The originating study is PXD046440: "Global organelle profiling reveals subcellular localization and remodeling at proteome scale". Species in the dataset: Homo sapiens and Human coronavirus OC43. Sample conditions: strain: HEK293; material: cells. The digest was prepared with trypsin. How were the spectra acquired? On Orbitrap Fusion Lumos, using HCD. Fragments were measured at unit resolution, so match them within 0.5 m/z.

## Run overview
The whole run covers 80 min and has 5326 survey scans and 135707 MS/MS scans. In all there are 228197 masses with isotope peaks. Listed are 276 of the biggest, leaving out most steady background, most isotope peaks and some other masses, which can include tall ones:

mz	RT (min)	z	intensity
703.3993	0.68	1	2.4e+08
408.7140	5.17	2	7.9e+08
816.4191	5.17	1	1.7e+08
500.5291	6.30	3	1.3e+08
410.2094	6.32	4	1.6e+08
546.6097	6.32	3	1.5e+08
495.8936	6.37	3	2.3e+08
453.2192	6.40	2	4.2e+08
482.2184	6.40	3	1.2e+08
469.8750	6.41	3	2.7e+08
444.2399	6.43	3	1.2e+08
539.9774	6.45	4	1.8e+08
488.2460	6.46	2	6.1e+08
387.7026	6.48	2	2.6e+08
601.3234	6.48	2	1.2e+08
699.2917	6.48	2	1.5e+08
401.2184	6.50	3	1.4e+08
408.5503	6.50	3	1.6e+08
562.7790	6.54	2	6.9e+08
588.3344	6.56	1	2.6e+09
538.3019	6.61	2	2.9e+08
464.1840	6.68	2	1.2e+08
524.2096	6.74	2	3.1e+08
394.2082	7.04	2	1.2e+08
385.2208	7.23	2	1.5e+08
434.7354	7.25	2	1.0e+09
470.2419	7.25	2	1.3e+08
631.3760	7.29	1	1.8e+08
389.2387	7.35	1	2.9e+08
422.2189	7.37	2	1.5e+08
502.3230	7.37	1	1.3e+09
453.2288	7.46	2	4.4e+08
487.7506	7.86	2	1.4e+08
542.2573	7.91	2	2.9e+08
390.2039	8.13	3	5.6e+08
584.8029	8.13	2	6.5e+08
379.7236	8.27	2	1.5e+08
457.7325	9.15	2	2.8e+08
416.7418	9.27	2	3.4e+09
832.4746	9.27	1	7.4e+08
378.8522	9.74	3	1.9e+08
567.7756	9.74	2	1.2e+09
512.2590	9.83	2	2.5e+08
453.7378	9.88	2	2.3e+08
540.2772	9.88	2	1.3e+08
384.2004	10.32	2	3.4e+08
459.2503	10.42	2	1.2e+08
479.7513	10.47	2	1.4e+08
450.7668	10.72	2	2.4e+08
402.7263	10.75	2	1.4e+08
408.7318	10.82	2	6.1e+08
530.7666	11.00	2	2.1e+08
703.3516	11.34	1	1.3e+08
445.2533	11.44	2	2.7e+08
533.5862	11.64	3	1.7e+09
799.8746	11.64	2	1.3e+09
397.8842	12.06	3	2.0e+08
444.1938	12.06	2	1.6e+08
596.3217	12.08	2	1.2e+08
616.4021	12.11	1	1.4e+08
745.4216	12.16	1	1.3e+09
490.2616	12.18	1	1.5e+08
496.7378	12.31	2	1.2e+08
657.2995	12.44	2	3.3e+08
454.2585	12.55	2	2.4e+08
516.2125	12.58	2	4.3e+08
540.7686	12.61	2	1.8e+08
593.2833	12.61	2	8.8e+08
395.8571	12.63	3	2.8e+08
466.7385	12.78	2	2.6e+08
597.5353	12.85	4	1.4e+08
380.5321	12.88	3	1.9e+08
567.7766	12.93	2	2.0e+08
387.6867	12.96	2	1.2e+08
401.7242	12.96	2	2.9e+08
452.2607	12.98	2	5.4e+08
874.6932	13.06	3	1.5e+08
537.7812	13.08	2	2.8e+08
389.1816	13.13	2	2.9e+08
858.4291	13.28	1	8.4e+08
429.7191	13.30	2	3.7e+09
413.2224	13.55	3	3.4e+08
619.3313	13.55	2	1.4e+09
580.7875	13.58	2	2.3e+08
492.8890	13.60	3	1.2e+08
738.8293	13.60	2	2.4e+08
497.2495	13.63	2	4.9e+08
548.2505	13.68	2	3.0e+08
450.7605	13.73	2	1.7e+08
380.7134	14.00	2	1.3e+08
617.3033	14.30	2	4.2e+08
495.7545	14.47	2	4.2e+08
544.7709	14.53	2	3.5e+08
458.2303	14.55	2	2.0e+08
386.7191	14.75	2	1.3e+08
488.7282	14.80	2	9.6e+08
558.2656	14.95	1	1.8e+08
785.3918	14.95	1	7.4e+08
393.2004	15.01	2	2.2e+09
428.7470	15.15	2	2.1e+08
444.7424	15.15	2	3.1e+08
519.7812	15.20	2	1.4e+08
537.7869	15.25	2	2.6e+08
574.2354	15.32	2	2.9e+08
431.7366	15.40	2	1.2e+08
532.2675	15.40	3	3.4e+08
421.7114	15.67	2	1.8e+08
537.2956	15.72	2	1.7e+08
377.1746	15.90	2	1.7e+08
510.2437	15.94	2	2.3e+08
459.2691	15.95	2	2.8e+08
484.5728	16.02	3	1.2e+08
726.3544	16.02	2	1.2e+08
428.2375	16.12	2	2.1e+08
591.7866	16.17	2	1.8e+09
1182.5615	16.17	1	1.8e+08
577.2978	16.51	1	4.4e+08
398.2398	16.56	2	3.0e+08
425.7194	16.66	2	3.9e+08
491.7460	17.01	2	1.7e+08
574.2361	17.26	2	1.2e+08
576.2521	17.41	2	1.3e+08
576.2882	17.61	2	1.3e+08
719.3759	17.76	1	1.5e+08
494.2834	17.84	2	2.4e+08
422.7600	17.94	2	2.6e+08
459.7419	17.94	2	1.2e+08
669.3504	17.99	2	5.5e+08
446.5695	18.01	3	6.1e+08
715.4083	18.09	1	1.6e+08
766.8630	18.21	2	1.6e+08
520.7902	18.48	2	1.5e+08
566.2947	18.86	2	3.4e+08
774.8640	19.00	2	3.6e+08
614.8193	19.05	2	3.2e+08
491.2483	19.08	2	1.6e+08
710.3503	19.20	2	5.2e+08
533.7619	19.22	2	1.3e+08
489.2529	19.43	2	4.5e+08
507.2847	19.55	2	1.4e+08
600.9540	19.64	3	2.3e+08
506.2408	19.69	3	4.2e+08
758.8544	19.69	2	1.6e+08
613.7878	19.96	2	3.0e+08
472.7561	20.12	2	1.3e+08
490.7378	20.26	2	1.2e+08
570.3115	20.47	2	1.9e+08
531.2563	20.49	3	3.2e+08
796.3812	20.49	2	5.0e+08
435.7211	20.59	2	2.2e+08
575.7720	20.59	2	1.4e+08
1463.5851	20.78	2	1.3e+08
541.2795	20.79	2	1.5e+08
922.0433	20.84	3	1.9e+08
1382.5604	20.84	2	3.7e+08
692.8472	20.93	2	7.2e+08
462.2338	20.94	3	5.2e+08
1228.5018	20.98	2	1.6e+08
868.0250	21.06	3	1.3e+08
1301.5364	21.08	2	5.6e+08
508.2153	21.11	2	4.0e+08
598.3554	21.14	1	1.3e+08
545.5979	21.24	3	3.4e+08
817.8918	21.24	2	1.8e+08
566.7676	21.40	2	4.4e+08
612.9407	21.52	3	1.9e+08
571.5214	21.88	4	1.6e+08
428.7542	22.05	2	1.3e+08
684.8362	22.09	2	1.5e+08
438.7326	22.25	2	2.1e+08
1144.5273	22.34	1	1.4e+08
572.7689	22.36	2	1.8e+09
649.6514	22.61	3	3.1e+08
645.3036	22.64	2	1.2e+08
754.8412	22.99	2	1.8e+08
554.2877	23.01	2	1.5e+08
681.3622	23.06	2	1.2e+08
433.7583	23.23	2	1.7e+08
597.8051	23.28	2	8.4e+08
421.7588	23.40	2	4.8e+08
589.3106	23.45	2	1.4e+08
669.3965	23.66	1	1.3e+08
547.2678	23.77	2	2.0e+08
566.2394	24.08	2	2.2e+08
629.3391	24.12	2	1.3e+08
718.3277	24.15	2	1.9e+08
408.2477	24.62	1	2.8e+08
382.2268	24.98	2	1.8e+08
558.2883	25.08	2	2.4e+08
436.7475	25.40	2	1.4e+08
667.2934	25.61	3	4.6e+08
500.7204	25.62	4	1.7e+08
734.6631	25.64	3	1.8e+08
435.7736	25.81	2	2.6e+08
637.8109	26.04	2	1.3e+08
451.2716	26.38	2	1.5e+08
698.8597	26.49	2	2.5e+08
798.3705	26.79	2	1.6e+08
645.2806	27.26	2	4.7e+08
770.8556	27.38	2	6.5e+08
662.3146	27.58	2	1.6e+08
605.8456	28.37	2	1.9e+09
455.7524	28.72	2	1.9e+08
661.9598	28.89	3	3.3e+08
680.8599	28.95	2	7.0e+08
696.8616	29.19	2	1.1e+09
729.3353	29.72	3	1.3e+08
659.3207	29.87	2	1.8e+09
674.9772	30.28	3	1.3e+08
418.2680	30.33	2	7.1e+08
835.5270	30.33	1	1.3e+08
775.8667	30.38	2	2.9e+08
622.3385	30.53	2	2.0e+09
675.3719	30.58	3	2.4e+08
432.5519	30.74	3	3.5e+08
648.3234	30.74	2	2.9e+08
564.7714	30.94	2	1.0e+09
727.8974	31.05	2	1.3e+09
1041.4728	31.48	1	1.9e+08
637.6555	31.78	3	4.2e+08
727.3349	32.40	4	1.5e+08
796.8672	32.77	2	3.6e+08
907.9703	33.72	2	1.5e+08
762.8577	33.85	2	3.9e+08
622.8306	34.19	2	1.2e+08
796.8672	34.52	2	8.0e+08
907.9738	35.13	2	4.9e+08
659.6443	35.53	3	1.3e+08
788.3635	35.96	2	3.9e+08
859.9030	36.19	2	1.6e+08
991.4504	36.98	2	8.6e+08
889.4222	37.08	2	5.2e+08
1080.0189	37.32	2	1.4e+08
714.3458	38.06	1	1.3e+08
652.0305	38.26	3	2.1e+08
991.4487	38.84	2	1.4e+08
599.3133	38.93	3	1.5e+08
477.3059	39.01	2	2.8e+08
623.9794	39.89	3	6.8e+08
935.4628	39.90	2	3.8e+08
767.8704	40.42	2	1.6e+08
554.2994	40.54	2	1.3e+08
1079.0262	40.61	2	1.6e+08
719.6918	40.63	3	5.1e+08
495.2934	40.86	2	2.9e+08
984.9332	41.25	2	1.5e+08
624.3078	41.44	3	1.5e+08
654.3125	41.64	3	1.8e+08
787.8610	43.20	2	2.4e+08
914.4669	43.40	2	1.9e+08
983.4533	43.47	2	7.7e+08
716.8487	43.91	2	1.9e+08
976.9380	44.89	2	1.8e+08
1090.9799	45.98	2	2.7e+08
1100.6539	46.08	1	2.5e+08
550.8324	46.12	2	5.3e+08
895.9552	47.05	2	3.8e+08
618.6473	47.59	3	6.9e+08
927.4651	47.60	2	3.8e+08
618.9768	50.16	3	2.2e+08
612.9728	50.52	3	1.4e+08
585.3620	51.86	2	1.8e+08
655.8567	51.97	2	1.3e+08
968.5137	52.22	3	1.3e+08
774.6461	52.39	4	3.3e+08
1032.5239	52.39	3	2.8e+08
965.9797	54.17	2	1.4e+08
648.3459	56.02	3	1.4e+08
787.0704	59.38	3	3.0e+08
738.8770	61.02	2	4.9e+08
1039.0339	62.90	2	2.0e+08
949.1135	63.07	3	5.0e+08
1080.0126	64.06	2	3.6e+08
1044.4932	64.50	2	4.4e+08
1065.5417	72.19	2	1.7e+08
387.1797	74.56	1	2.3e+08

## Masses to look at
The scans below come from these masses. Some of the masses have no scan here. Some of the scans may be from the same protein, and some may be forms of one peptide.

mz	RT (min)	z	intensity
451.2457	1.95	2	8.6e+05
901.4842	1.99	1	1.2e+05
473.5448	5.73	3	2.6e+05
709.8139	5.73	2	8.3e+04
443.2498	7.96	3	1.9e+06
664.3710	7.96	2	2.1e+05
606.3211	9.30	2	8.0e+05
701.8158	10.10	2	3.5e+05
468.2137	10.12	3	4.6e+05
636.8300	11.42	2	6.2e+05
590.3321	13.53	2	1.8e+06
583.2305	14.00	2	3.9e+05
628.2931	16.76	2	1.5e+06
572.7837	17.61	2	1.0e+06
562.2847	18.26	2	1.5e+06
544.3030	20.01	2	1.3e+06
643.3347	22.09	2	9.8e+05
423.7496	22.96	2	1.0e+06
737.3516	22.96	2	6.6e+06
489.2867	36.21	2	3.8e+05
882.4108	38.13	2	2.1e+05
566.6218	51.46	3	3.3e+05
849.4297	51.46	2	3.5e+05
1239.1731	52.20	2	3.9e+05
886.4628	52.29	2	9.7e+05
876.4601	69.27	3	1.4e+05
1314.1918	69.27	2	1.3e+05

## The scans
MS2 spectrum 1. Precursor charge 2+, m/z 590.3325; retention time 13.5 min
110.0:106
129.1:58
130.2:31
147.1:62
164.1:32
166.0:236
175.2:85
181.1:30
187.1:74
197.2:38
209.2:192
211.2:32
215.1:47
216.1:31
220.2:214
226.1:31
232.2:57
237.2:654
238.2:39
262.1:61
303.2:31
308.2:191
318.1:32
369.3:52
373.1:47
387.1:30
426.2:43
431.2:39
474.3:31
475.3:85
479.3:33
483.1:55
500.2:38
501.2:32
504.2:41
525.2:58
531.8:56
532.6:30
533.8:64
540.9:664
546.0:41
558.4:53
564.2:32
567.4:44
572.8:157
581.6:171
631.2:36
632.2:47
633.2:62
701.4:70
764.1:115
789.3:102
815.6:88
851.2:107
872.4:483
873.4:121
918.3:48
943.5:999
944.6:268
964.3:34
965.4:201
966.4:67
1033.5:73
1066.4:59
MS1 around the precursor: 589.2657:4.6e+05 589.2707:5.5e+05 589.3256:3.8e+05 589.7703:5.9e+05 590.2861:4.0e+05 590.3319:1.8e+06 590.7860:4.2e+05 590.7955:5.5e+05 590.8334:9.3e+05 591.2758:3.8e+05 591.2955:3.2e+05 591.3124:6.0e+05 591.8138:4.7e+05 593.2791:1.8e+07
First choice: VHAGNIIATQR (0.99)
From: Large ribosomal subunit protein bL27m (MRPL27, Q9P0M9)
Marked peaks: immonium H 110.0; y1 175.2; a2 209.2; b2 237.2; y2 303.2; b3 308.2; y3-NH3 387.1; y4 475.3; b5 479.3; y10++ 540.9; parent-H2O++ 581.6; y6 701.4; y7 815.6; y8 872.4; y8 M+1 873.4; y9 943.5; y9 M+1 944.6

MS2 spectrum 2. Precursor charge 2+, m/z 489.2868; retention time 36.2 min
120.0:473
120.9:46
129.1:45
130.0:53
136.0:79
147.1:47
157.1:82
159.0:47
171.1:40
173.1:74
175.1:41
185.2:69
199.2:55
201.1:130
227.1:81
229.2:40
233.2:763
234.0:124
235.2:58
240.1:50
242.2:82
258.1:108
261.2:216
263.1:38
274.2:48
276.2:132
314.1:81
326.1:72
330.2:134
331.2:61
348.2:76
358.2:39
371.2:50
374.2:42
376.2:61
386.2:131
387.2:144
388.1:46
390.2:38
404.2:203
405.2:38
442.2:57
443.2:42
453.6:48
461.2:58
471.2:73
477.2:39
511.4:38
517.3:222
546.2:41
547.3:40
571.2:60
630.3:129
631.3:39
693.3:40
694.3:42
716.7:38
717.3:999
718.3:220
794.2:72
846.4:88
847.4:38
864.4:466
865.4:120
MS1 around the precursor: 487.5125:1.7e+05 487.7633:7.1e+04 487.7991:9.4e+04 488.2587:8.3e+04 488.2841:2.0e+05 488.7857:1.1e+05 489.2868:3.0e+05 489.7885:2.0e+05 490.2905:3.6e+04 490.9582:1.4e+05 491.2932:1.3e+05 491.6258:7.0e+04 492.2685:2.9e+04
First choice: IFSLIQEK (0.99)
From: Centromere-associated protein E (CENPE, Q02224)
Marked peaks: immonium F 120.0; y1-H2O 129.1; y1-NH3 130.0; y1 147.1; a2 233.2; y2-H2O 258.1; b2 261.2; y2 276.2; b3-H2O 330.2; b3 348.2; y3-H2O 386.2; y3-NH3 387.2; y3-NH3 M+1 388.1; y3 404.2; y3 M+1 405.2; b4 461.2; y4 517.3; y5 630.3; y5 M+1 631.3; y6 717.3; y6 M+1 718.3; y7-H2O 846.4; y7 864.4; y7 M+1 865.4

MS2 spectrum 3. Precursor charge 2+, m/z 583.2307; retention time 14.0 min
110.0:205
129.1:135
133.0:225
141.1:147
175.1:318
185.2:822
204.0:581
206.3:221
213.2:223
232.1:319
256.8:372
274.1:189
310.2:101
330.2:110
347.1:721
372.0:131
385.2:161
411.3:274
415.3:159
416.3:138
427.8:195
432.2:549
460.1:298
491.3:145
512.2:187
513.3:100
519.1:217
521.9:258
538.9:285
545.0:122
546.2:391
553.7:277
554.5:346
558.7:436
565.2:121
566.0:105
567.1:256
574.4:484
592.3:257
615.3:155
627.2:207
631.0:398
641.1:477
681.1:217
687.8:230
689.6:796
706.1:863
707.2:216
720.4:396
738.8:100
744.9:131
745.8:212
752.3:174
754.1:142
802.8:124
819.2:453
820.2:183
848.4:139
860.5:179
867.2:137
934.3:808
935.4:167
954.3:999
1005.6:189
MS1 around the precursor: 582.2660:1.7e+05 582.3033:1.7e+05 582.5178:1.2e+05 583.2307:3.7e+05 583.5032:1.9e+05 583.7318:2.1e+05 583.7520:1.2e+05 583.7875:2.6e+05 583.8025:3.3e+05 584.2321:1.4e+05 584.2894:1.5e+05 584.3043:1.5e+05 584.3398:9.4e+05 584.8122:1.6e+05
First choice: C[+57.0215]ADIC[+57.0215]NPC[+57.0215]R (0.99)
From: High affinity 3',5'-cyclic-AMP phosphodiesterase 7A (PDE7A, Q13946) (or a close relative)
Marked peaks: a1 133.0; y1 175.1; a2 204.0; b2 232.1; b3 347.1; y3 432.2; b4 460.1; y4 546.2; parent-H2O++ 574.4; y5 706.1; y5 M+1 707.2; y6 819.2; y6 M+1 820.2; y7 934.3; y7 M+1 935.4

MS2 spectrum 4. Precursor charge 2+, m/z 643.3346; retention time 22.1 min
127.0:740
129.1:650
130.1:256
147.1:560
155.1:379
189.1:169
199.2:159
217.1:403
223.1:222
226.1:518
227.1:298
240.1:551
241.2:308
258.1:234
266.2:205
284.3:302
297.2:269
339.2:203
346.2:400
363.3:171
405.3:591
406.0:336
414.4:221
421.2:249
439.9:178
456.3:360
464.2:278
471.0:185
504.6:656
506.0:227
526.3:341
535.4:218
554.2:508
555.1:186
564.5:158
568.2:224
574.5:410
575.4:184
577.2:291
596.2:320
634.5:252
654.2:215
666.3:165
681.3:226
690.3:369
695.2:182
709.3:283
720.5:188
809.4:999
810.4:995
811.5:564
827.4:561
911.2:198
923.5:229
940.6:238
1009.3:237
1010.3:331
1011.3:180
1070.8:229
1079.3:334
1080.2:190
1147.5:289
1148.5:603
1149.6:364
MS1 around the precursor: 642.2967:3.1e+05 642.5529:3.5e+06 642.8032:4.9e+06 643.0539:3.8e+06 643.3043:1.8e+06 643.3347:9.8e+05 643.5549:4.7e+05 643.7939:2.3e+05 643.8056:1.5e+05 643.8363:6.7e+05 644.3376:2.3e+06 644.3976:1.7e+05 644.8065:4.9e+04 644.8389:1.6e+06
First choice: SEELHIITSEK (0.99)
From: Centromere-associated protein E (CENPE, Q02224)
Marked peaks: y1-H2O 129.1; y1 147.1; a2 189.1; b2-H2O 199.2; b2 217.1; y2-H2O 258.1; b3 346.2; y3 363.3; y7++ 414.4; y4 464.2; y8++ 471.0; y9++ 535.4; y5 577.2; b5 596.2; parent-H2O++ 634.5; y6 690.3; b6 709.3; y7 827.4; b8 923.5; y8 940.6; b9 1010.3; b9 M+1 1011.3

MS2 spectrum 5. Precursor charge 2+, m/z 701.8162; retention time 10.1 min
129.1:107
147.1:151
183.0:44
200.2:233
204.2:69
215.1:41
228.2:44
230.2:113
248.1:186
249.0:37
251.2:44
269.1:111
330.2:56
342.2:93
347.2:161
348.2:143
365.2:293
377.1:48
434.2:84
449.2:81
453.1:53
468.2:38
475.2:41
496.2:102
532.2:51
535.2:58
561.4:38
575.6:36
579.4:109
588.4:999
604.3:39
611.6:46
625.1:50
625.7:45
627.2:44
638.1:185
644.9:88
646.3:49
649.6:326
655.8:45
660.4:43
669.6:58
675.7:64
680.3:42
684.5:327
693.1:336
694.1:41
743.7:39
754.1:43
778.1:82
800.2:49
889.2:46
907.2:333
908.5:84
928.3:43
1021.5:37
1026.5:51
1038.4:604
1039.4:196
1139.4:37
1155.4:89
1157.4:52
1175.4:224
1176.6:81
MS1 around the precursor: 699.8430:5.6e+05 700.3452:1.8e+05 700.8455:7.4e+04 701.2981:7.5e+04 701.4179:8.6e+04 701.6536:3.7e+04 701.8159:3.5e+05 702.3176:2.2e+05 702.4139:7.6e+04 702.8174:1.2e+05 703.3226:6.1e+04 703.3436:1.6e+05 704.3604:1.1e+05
First choice: NLHMEENTGETK (0.99)
From: Centromere-associated protein E (CENPE, Q02224)
Marked peaks: y1-H2O 129.1; y1 147.1; a2 200.2; b2 228.2; y2-H2O 230.2; y2 248.1; b3-H2O 347.2; b3 365.2; y3 377.1; y4 434.2; a4 468.2; b4 496.2; y5 535.2; y10-H2O++ 579.4; y10++ 588.4; y11++ 644.9; parent-H2O++ 693.1; y8 907.2; y9-NH3 1021.5; b9 1026.5; y9 1038.4; y9 M+1 1039.4; b10 1155.4; y10-H2O 1157.4; y10 1175.4; y10 M+1 1176.6

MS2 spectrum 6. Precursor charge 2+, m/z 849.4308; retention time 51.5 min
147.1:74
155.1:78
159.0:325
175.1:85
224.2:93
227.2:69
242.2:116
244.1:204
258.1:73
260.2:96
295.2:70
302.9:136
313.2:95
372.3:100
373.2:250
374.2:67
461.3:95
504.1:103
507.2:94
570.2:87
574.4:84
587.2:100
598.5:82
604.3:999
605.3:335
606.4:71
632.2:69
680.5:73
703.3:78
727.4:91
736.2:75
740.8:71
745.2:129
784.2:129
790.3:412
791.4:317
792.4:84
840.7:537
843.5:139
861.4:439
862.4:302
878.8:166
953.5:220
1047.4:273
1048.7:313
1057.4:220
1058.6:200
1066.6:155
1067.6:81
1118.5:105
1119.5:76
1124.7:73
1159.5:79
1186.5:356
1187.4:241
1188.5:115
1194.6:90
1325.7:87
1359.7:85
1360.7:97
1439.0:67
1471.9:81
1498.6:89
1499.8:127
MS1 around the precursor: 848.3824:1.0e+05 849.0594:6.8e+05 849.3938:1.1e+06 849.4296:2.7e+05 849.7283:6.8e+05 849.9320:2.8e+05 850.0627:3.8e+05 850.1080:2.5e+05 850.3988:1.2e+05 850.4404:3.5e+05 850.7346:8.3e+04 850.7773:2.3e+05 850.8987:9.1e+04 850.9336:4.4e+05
First choice: DQEMQLIHEISNLK (0.99)
From: Centromere-associated protein E (CENPE, Q02224)
Marked peaks: y1 147.1; b2-NH3 227.2; y2-H2O 242.2; b2 244.1; y2 260.2; b3 373.2; y4 461.3; b4 504.1; y5 574.4; a5 604.3; b5 632.2; y6 703.3; b6-H2O 727.4; b6 745.2; parent-H2O++ 840.7; y8 953.5; y9 1066.6; y9 M+1 1067.6; b9 1124.7; y10 1194.6; y11 1325.7

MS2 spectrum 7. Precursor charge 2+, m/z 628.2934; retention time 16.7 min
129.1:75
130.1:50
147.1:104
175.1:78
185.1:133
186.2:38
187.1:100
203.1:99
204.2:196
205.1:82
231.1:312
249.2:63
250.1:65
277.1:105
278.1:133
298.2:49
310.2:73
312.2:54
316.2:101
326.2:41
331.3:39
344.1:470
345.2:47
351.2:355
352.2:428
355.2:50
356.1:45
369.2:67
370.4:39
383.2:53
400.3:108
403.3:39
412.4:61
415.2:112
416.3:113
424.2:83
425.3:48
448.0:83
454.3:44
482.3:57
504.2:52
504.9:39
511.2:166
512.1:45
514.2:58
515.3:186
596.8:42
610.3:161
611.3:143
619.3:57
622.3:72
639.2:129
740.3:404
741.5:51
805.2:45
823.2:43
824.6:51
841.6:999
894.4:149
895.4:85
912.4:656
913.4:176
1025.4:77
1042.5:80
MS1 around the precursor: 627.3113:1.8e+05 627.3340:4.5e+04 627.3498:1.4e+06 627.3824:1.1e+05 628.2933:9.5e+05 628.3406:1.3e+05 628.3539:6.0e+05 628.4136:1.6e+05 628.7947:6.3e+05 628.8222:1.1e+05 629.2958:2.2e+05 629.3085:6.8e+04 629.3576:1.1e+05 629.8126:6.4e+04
First choice: DDLATTQSNYK (0.99)
From: Centromere-associated protein E (CENPE, Q02224)
Marked peaks: y1-H2O 129.1; y1 147.1; a2 203.1; b2 231.1; y2 310.2; a3 316.2; b3-H2O 326.2; b3 344.1; b4 415.2; y3 424.2; y4 511.2; y4 M+1 512.1; parent-H2O++ 619.3; y5-NH3 622.3; y5 639.2; y6 740.3; y6 M+1 741.5; y7 841.6; y8-H2O 894.4; y8 912.4; y8 M+1 913.4; y9 1025.4

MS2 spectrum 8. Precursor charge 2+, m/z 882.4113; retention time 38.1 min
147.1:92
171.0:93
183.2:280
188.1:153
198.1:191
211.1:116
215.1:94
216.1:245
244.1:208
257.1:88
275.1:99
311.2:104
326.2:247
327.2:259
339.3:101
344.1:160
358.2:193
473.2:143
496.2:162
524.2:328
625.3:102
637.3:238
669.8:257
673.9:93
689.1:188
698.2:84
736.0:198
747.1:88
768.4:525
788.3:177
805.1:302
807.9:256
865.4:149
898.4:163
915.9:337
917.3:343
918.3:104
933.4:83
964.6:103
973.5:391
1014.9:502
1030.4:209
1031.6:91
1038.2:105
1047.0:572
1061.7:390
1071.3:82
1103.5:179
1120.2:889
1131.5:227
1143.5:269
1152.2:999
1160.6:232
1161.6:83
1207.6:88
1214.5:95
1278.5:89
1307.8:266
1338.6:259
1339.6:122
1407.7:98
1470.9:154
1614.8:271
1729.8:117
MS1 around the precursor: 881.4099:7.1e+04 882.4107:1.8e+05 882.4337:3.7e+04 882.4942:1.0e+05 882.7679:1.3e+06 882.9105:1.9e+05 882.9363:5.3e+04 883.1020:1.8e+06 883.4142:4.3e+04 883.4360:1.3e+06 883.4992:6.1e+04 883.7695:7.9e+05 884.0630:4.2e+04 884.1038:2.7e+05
First choice: ENIEM[+15.9949]TIENQEELR (0.90)
From: Centromere-associated protein E (CENPE, Q02224)
Marked peaks: a2 216.1; b2 244.1; b3-H2O 339.3; y6 788.3; y7 917.3; y7 M+1 918.3; y8 1030.4; y9 1131.5; y10 1278.5; y11 1407.7

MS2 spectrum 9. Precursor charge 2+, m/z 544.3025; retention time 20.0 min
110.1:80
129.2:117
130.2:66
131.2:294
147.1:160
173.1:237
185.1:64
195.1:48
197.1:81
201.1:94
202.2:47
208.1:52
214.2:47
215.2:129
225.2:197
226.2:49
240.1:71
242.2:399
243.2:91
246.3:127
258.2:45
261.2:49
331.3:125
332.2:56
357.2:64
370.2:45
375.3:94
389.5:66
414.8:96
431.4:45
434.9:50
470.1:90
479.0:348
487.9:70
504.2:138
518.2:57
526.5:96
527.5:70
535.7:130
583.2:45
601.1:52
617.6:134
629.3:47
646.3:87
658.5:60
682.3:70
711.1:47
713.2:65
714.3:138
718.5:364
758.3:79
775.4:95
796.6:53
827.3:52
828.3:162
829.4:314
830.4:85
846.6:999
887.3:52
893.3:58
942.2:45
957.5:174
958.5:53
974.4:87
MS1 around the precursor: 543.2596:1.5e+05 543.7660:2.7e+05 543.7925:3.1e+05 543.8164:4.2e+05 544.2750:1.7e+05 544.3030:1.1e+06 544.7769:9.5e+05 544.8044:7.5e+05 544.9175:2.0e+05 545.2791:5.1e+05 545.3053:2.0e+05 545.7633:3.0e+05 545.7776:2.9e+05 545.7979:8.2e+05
First choice: LQQTLEEVK (0.99)
From: Centromere-associated protein E (CENPE, Q02224)
Marked peaks: y1-H2O 129.2; y1 147.1; a2 214.2; b2-NH3 225.2; b2 242.2; y2 246.3; b3 370.2; y3 375.3; y8-H2O++ 479.0; y8++ 487.9; y4 504.2; y5 617.6; y6 718.5; y7 846.6; y8-NH3 957.5; y8-NH3 M+1 958.5; y8 974.4

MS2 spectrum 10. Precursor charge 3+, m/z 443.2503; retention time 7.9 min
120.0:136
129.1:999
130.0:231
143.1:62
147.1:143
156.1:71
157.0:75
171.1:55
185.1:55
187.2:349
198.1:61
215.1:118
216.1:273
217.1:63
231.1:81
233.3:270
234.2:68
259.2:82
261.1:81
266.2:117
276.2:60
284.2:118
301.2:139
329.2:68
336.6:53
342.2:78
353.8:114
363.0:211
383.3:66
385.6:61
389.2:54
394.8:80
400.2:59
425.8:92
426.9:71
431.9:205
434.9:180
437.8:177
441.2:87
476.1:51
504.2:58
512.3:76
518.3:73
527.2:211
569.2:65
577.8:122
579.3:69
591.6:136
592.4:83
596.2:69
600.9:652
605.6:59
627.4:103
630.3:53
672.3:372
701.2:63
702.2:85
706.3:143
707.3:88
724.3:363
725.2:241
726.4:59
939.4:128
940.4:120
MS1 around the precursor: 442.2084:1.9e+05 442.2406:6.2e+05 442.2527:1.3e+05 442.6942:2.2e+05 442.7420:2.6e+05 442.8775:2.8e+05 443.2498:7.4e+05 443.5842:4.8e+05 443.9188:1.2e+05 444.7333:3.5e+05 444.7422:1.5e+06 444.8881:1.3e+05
First choice: KFISKPN[+0.9840]EVHK (0.98)
Marked peaks: immonium F 120.0; y1-H2O 129.1; y1 147.1; b2-NH3 259.2; y2-H2O 266.2; b2 276.2; y2 284.2; y6-H2O++ 353.8; y6++ 363.0; y3 383.3; b3 389.2; b4 476.1; y4 512.3; y9++ 527.2; y5 627.4; b6 701.2; y6 724.3; y8 939.4

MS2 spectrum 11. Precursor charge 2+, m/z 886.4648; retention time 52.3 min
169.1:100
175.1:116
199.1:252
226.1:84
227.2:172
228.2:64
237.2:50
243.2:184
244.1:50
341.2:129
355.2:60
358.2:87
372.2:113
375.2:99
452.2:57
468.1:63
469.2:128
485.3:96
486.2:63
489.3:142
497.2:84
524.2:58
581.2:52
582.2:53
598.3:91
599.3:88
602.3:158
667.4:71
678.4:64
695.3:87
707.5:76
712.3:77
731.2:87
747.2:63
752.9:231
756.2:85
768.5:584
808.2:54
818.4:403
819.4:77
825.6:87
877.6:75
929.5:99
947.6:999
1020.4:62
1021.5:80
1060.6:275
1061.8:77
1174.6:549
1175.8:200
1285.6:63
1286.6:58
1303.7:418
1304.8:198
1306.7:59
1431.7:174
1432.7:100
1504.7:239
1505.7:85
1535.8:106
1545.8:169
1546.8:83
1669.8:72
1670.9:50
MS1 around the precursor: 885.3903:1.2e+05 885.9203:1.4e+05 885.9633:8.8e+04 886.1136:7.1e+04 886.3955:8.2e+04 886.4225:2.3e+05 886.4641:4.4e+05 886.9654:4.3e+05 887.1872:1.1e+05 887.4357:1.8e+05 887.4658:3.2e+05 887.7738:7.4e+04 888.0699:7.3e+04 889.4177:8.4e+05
First choice: LLNQENIESELNSLR (0.99)
From: Centromere-associated protein E (CENPE, Q02224)
Marked peaks: y1 175.1; a2 199.1; b2 227.2; b3 341.2; y3-NH3 358.2; y3 375.2; b4-NH3 452.2; b4 469.2; y4 489.3; b5-NH3 581.2; b5 598.3; y5 602.3; b6-NH3 695.3; y12-H2O++ 707.5; b6 712.3; y7 818.4; y7 M+1 819.4; b7 825.6; parent-H2O++ 877.6; y8-H2O 929.5; y8 947.6; y9 1060.6; y9 M+1 1061.8; y10 1174.6; y10 M+1 1175.8; y11-H2O 1285.6; y11 1303.7; y11 M+1 1304.8; y12 1431.7; y12 M+1 1432.7; y13 1545.8; y13 M+1 1546.8

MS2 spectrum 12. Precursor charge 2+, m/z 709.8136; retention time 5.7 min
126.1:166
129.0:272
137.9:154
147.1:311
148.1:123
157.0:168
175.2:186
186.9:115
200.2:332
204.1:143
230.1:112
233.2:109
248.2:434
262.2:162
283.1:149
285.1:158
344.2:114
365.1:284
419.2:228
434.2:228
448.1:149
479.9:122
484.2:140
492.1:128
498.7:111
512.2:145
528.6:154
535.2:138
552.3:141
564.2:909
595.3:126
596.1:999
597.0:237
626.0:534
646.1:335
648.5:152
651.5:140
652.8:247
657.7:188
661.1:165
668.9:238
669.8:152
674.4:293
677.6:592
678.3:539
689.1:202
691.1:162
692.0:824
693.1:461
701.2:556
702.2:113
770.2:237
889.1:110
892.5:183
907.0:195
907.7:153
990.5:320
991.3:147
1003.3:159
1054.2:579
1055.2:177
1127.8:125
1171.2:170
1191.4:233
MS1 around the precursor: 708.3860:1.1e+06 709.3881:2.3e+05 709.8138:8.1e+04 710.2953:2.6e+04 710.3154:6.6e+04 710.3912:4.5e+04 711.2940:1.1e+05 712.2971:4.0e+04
Relative to scan 5, the neutral mass is about 15.99 Da heavier. The peaks in common include scan 5's b3, y1, y2, y4 and y5. Shifted by that mass, divided by the ion's charge: that scan's b4 to 512.2, y9 to 1054.2, y10 to 1191.4, y10++ to 596.1, y11++ to 652.8.
First choice: NLHM[+15.9949]EENTGETK (0.99)
From: Centromere-associated protein E (CENPE, Q02224)
Marked peaks: y1-H2O 129.0; y1 147.1; a2 200.2; y2-H2O 230.1; y2 248.2; b3 365.1; y4 434.2; a4 484.2; b4 512.2; y5 535.2; y10++ 596.1; y11++ 652.8; parent-H2O++ 701.2; b6 770.2; y9 1054.2; y9 M+1 1055.2; y10 1191.4

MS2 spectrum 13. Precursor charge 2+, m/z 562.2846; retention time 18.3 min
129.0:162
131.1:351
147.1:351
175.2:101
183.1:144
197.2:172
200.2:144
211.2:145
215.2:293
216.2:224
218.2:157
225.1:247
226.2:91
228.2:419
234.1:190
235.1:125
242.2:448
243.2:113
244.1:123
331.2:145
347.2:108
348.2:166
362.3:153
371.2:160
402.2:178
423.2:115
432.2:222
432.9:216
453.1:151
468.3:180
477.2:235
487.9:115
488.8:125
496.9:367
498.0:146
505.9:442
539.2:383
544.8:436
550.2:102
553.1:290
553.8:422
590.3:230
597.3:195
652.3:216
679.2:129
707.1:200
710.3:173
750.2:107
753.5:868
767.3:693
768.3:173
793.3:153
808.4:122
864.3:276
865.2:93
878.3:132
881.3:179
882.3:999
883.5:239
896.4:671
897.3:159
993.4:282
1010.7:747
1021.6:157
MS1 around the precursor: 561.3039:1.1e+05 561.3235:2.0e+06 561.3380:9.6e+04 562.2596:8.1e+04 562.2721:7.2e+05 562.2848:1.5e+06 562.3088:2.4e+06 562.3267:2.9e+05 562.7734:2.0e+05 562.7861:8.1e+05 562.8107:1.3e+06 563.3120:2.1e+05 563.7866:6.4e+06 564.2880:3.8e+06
First choice: LQEYIDSQK (0.98)
From: Centromere-associated protein E (CENPE, Q02224)
Marked peaks: y1-H2O 129.0; y1 147.1; b2-NH3 225.1; b2 242.2; y3 362.3; b3 371.2; y4 477.2; y8++ 505.9; parent-H2O++ 553.1; y5 590.3; y6 753.5; y7 882.3; y7 M+1 883.5; y8-NH3 993.4; y8 1010.7

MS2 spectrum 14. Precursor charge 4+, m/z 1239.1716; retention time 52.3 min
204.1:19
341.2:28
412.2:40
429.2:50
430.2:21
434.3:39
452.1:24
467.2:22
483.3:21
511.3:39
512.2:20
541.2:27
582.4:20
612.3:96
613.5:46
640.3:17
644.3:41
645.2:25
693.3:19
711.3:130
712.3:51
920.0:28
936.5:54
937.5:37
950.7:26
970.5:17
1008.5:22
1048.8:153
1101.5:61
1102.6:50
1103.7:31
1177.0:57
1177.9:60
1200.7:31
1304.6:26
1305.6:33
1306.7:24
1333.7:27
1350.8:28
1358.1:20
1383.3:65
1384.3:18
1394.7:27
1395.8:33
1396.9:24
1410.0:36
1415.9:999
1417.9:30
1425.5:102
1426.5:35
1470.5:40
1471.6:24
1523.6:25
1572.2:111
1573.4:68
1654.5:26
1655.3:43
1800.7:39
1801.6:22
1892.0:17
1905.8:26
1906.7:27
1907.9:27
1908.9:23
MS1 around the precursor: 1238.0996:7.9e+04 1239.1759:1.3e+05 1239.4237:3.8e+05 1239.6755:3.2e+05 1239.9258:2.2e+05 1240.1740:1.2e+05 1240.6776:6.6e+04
First choice: no peptide assigned

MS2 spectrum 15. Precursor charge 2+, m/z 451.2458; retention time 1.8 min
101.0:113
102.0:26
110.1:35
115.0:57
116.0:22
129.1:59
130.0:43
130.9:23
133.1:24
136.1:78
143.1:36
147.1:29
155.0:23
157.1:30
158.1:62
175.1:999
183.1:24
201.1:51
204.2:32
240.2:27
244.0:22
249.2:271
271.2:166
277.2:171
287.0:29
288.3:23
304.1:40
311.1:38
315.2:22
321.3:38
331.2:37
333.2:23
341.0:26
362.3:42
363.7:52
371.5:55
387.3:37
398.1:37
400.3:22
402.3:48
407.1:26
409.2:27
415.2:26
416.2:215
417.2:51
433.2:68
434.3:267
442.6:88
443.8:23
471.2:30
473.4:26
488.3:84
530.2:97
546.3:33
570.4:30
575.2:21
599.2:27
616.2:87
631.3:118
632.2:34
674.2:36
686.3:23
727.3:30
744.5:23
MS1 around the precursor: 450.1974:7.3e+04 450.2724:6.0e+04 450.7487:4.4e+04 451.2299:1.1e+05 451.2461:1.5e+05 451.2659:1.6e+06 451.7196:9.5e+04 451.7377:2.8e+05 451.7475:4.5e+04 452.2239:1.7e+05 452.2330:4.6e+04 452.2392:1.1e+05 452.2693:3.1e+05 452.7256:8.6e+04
First choice: AAQTGAAGVR (0.99)
From: Centromere-associated protein E (CENPE, Q02224)
Marked peaks: a2 115.0; b2 143.1; y1-H2O 157.1; y1-NH3 158.1; y1 175.1; b3 271.2; y3 331.2; y4 402.3; y9++ 416.2; y6 530.2; y7 631.3; y7 M+1 632.2; b9 727.3

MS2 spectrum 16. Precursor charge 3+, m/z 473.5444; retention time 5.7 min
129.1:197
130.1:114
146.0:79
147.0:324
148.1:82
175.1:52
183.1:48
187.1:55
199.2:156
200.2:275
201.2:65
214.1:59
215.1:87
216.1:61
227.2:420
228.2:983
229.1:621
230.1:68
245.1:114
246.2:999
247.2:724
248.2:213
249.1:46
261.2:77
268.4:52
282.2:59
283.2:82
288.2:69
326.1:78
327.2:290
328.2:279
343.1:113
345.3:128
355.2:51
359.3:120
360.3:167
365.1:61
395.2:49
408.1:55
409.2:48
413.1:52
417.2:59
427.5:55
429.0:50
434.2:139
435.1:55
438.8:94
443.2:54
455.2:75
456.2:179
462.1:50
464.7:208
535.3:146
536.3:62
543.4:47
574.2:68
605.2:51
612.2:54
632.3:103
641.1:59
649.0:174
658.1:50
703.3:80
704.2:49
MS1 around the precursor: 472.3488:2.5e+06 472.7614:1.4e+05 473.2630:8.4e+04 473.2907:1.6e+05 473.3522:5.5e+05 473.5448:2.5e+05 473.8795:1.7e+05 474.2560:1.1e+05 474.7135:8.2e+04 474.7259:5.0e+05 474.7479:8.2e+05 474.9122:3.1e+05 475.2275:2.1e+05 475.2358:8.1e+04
The same neutral mass as scan 12, in a different charge state and at about the same time. Recurring here: scan 12's b3, y1, y2, y4 and y5.
First choice: NLHM[+15.9949]EENTGETK (0.99)
From: Centromere-associated protein E (CENPE, Q02224)
Marked peaks: y1-H2O 129.1; y1 147.0; a2 200.2; b2 228.2; y2 248.2; b3 365.1; y4-NH3 417.2; y4 434.2; y4 M+1 435.1; y5 535.3; y5 M+1 536.3

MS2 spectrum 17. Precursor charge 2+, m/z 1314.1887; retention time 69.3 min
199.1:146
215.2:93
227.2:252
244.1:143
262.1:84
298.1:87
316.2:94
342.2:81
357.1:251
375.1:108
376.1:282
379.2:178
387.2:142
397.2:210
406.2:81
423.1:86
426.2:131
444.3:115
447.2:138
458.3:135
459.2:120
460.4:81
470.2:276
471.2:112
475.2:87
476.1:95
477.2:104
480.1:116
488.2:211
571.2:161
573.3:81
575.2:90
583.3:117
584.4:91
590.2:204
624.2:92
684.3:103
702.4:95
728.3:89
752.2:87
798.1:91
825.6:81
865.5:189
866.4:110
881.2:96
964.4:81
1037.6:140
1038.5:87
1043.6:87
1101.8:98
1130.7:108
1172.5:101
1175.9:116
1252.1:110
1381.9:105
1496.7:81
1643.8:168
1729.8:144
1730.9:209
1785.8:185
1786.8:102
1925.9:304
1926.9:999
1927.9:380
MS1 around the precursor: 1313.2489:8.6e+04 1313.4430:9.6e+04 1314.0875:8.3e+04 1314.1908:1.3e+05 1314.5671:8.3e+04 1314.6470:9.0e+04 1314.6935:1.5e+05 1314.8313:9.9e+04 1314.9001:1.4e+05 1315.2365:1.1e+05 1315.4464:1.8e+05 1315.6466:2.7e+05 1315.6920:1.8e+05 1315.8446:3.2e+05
First choice: IIC[+57.0215]TITPVSFDETLTALQFASTAK (0.99)
From: Centromere-associated protein E (CENPE, Q02224)
Marked peaks: a2 199.1; b2 227.2; b3 387.2; y4 406.2; b4-H2O 470.2; b4-H2O M+1 471.2; y5 477.2; b4 488.2; a5 573.3; b5-H2O 583.3; y6 624.2; b6-H2O 684.3; b6 702.4; y8 865.5; y8 M+1 866.4; y10 1037.6; y10 M+1 1038.5; y16 1729.8; y18 1925.9

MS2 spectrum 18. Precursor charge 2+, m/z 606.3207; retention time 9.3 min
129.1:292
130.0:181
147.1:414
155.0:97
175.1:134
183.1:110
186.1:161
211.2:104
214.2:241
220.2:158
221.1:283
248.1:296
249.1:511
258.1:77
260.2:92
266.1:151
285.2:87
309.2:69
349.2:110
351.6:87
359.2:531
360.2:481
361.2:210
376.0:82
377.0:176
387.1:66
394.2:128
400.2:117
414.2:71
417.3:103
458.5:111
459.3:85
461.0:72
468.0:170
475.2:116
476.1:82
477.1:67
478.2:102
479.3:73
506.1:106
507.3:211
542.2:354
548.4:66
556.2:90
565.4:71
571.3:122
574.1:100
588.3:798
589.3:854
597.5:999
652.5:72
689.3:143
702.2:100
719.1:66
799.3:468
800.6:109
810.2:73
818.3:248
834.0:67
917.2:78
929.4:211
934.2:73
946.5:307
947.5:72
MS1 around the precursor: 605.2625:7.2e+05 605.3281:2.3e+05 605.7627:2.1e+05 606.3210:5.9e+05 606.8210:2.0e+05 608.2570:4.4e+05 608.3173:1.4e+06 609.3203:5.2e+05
First choice: QHQETINTLK (0.99)
From: Centromere-associated protein E (CENPE, Q02224)
Marked peaks: y1-H2O 129.1; y1 147.1; b2-H2O 248.1; b2-NH3 249.1; y2 260.2; b2 266.1; y3 361.2; b3-NH3 377.0; b3 394.2; y4 475.2; b4-NH3 506.1; y9++ 542.2; y5-NH3 571.3; y5 588.3; parent-H2O++ 597.5; y6 689.3; y7 818.3; y8-NH3 929.4; y8 946.5; y8 M+1 947.5

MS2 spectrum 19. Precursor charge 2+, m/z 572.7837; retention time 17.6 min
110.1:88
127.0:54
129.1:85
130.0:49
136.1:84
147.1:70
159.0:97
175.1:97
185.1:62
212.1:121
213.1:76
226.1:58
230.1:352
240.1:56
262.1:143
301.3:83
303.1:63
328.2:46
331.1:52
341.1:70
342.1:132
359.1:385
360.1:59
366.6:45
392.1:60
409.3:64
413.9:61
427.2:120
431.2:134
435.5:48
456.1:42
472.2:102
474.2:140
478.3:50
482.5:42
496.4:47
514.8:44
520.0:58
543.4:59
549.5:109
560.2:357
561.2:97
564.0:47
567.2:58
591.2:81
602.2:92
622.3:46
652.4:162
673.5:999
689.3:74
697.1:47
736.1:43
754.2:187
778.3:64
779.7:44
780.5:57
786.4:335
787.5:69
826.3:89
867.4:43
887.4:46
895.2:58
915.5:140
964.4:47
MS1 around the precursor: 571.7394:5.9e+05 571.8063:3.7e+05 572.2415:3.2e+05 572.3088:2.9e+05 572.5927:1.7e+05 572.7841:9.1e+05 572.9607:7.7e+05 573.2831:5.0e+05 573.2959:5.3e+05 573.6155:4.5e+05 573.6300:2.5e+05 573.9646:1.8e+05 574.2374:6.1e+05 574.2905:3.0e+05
First choice: DNEIIEQQR (0.99)
From: Centromere-associated protein E (CENPE, Q02224)
Marked peaks: y1 175.1; b2-H2O 212.1; b2 230.1; y2 303.1; a3 331.1; b3-H2O 341.1; b3-NH3 342.1; b3 359.1; b3 M+1 360.1; y3 431.2; b4 472.2; y4 560.2; y4 M+1 561.2; b5-H2O 567.2; y5 673.5; y6 786.4; y6 M+1 787.5; y7 915.5

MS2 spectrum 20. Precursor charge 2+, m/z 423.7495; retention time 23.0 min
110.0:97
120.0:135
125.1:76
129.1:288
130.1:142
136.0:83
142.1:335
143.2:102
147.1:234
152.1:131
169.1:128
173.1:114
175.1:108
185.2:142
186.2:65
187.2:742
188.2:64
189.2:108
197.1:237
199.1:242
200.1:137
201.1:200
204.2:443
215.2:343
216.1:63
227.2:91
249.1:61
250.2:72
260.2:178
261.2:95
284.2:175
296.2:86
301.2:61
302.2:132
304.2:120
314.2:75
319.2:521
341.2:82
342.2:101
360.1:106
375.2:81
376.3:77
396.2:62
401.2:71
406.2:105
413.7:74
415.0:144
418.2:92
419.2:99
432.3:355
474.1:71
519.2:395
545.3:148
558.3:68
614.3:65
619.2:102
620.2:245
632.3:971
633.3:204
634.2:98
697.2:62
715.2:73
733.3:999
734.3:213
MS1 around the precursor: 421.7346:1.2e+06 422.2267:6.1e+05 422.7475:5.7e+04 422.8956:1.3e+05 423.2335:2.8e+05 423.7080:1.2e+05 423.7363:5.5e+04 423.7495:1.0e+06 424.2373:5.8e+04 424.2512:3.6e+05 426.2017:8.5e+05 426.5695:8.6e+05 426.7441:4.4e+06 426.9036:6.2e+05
First choice: LTSLIDGK (0.99)
From: Centromere-associated protein E (CENPE, Q02224)
Marked peaks: y1-H2O 129.1; y1 147.1; a2 187.2; b2-H2O 197.1; y2 204.2; b2 215.2; b3-H2O 284.2; y3-H2O 301.2; b3 302.2; y3 319.2; y4 432.3; y5 545.3; y6-H2O 614.3; y6 632.3; y6 M+1 633.3; y7 733.3; y7 M+1 734.3

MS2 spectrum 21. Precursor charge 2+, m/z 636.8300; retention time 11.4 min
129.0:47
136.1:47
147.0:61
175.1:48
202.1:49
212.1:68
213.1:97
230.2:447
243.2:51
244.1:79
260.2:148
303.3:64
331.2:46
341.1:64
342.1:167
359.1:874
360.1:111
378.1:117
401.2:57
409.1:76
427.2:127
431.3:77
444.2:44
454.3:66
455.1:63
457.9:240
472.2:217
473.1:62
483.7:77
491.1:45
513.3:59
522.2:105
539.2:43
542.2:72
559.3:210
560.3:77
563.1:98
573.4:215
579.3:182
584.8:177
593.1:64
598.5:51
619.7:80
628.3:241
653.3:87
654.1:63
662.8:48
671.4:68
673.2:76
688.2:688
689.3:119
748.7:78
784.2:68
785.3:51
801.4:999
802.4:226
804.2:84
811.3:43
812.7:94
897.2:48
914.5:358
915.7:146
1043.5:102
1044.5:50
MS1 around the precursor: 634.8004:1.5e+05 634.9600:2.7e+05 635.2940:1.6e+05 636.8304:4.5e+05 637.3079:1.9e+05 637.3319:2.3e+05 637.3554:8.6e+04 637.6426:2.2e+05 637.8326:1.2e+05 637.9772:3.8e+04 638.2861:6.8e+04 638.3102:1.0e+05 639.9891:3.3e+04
Against scan 19, this peptide measures about 128.09 Da heavier. The peaks in common include scan 19's b2, b3 and b4. Moved by the same mass: that scan's y1 to 303.3 (y2 here), y2 to 431.3 (y3 here), y3 to 559.3 (y4 here), y4 to 688.2 (y5 here), y5 to 801.4 (y6 here).
First choice: DNEIIEQQRK (0.99)
From: Centromere-associated protein E (CENPE, Q02224)
Marked peaks: y1-H2O 129.0; y1 147.0; a2 202.1; b2-H2O 212.1; b2-NH3 213.1; b2 230.2; y2 303.3; a3 331.2; b3-H2O 341.1; b3-NH3 342.1; b3 359.1; b3 M+1 360.1; y6++ 401.2; y3 431.3; a4 444.2; y7++ 457.9; b4 472.2; b4 M+1 473.1; y8++ 522.2; y4-NH3 542.2; y4 559.3; y4 M+1 560.3; y9++ 579.3; y5-NH3 671.4; y5 688.2; y5 M+1 689.3; y6 801.4; y6 M+1 802.4; y7 914.5; y7 M+1 915.7; y8 1043.5; y8 M+1 1044.5

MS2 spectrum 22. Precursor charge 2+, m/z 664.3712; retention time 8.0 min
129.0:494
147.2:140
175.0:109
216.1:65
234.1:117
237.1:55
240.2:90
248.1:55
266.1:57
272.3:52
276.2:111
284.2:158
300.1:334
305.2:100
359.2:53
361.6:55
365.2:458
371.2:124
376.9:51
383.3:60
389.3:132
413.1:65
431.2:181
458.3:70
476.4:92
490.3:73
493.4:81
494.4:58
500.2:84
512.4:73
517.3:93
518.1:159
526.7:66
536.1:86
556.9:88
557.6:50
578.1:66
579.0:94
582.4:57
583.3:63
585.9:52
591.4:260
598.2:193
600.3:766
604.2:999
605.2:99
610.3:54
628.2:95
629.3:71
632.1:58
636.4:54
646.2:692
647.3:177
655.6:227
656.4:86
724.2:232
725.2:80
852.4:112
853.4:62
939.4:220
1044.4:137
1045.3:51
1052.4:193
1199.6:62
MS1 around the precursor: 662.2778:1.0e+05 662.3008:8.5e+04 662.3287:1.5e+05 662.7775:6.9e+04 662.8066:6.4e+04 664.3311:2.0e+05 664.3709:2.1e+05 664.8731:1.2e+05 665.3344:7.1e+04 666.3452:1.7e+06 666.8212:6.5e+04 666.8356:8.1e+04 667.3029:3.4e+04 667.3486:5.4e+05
Same neutral mass as scan 10, in a different charge state and at about the same time. Shared peaks include that scan's b4, y1, y2, y3, y4, y6, y8 and y9++.
First choice: KFISKPN[+0.9840]EVHK (0.98)
Marked peaks: y1-H2O 129.0; y1 147.2; a2 248.1; y2-H2O 266.1; b2 276.2; y2 284.2; y5-H2O++ 305.2; y3-H2O 365.2; b3-H2O 371.2; y3 383.3; b3 389.3; b4-H2O 458.3; b4 476.4; y4 512.4; y9++ 526.7; b10++ or y10-H2O++ 591.4; y10++ 600.3; b5 604.2; b5 M+1 605.2; y5-NH3 610.3; parent-H2O++ 655.6; y6 724.2; y6 M+1 725.2; y7 852.4; y7 M+1 853.4; y8 939.4; b9 1044.4; b9 M+1 1045.3; y9 1052.4; y10 1199.6

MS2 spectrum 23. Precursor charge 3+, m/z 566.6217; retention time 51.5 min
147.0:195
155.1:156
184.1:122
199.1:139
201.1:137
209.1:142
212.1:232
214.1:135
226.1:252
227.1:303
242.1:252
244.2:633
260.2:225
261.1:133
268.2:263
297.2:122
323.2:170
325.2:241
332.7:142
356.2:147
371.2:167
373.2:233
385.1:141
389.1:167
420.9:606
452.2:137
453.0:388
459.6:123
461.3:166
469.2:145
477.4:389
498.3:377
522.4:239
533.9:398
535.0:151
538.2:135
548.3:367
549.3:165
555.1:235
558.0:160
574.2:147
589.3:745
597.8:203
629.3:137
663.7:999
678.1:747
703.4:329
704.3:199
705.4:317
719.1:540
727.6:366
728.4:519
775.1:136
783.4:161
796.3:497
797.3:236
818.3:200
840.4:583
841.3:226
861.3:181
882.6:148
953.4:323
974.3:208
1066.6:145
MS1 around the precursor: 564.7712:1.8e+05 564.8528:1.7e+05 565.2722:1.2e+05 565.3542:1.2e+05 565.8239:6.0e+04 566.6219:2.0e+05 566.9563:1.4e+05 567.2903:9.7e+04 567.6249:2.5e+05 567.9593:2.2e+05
The same neutral mass as scan 6, at another charge and at about the same time. Recurring here: scan 6's b2, y1, y2, y4, y5, y6, y8 and y9.
First choice: DQEMQLIHEISNLK (0.99)
From: Centromere-associated protein E (CENPE, Q02224)
Marked peaks: y1 147.0; b2-H2O 226.1; b2-NH3 227.1; y2-H2O 242.1; b2 244.2; y2 260.2; b3 or b6++ 373.2; y7++ 420.9; y4 461.3; y8++ 477.4; b8++ 498.3; y9++ 533.9; y5 574.2; y10++ 597.8; y11++ 663.7; y6 703.4; y12++ 728.4; y7 840.4; y7 M+1 841.3; y8 953.4; y9 1066.6

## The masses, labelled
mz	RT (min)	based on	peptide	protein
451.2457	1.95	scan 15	AAQTGAAGVR	CENPE
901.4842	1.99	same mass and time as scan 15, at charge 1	AAQTGAAGVR	CENPE
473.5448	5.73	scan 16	NLHM[+15.9949]EENTGETK	CENPE
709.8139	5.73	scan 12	NLHM[+15.9949]EENTGETK	CENPE
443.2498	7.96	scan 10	KFISKPN[+0.9840]EVHK	-
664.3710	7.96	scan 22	KFISKPN[+0.9840]EVHK	-
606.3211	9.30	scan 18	QHQETINTLK	CENPE
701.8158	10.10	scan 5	NLHMEENTGETK	CENPE
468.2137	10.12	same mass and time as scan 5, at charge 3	NLHMEENTGETK	CENPE
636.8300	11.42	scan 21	DNEIIEQQRK	CENPE
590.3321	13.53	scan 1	VHAGNIIATQR	MRPL27
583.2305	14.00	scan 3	C[+57.0215]ADIC[+57.0215]NPC[+57.0215]R	PDE7A (or a close relative)
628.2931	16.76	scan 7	DDLATTQSNYK	CENPE
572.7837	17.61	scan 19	DNEIIEQQR	CENPE
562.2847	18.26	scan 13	LQEYIDSQK	CENPE
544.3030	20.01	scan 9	LQQTLEEVK	CENPE
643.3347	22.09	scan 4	SEELHIITSEK	CENPE
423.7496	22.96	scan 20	LTSLIDGK	CENPE
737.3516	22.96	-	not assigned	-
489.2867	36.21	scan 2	IFSLIQEK	CENPE
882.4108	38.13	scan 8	ENIEM[+15.9949]TIENQEELR	CENPE
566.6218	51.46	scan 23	DQEMQLIHEISNLK	CENPE
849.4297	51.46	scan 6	DQEMQLIHEISNLK	CENPE
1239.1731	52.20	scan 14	not assigned	-
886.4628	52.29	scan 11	LLNQENIESELNSLR	CENPE
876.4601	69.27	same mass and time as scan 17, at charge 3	IIC[+57.0215]TITPVSFDETLTALQFASTAK	CENPE
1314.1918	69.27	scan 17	IIC[+57.0215]TITPVSFDETLTALQFASTAK	CENPE

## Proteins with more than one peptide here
- Scans 2, 4, 5, 6, 7, 8, 9, 11, 12, 13, 15, 16, 17, 18, 19, 20, 21 and 23: 15 peptides of Centromere-associated protein E (CENPE, Q02224). These scans cover residues 242-251, 304-327, 490-504, 547-560, 594-602, 700-707, 767-777, 803-813, 917-925, 975-984, 994-1005, 1035-1052 and 1075-1088 of its 2701 residues.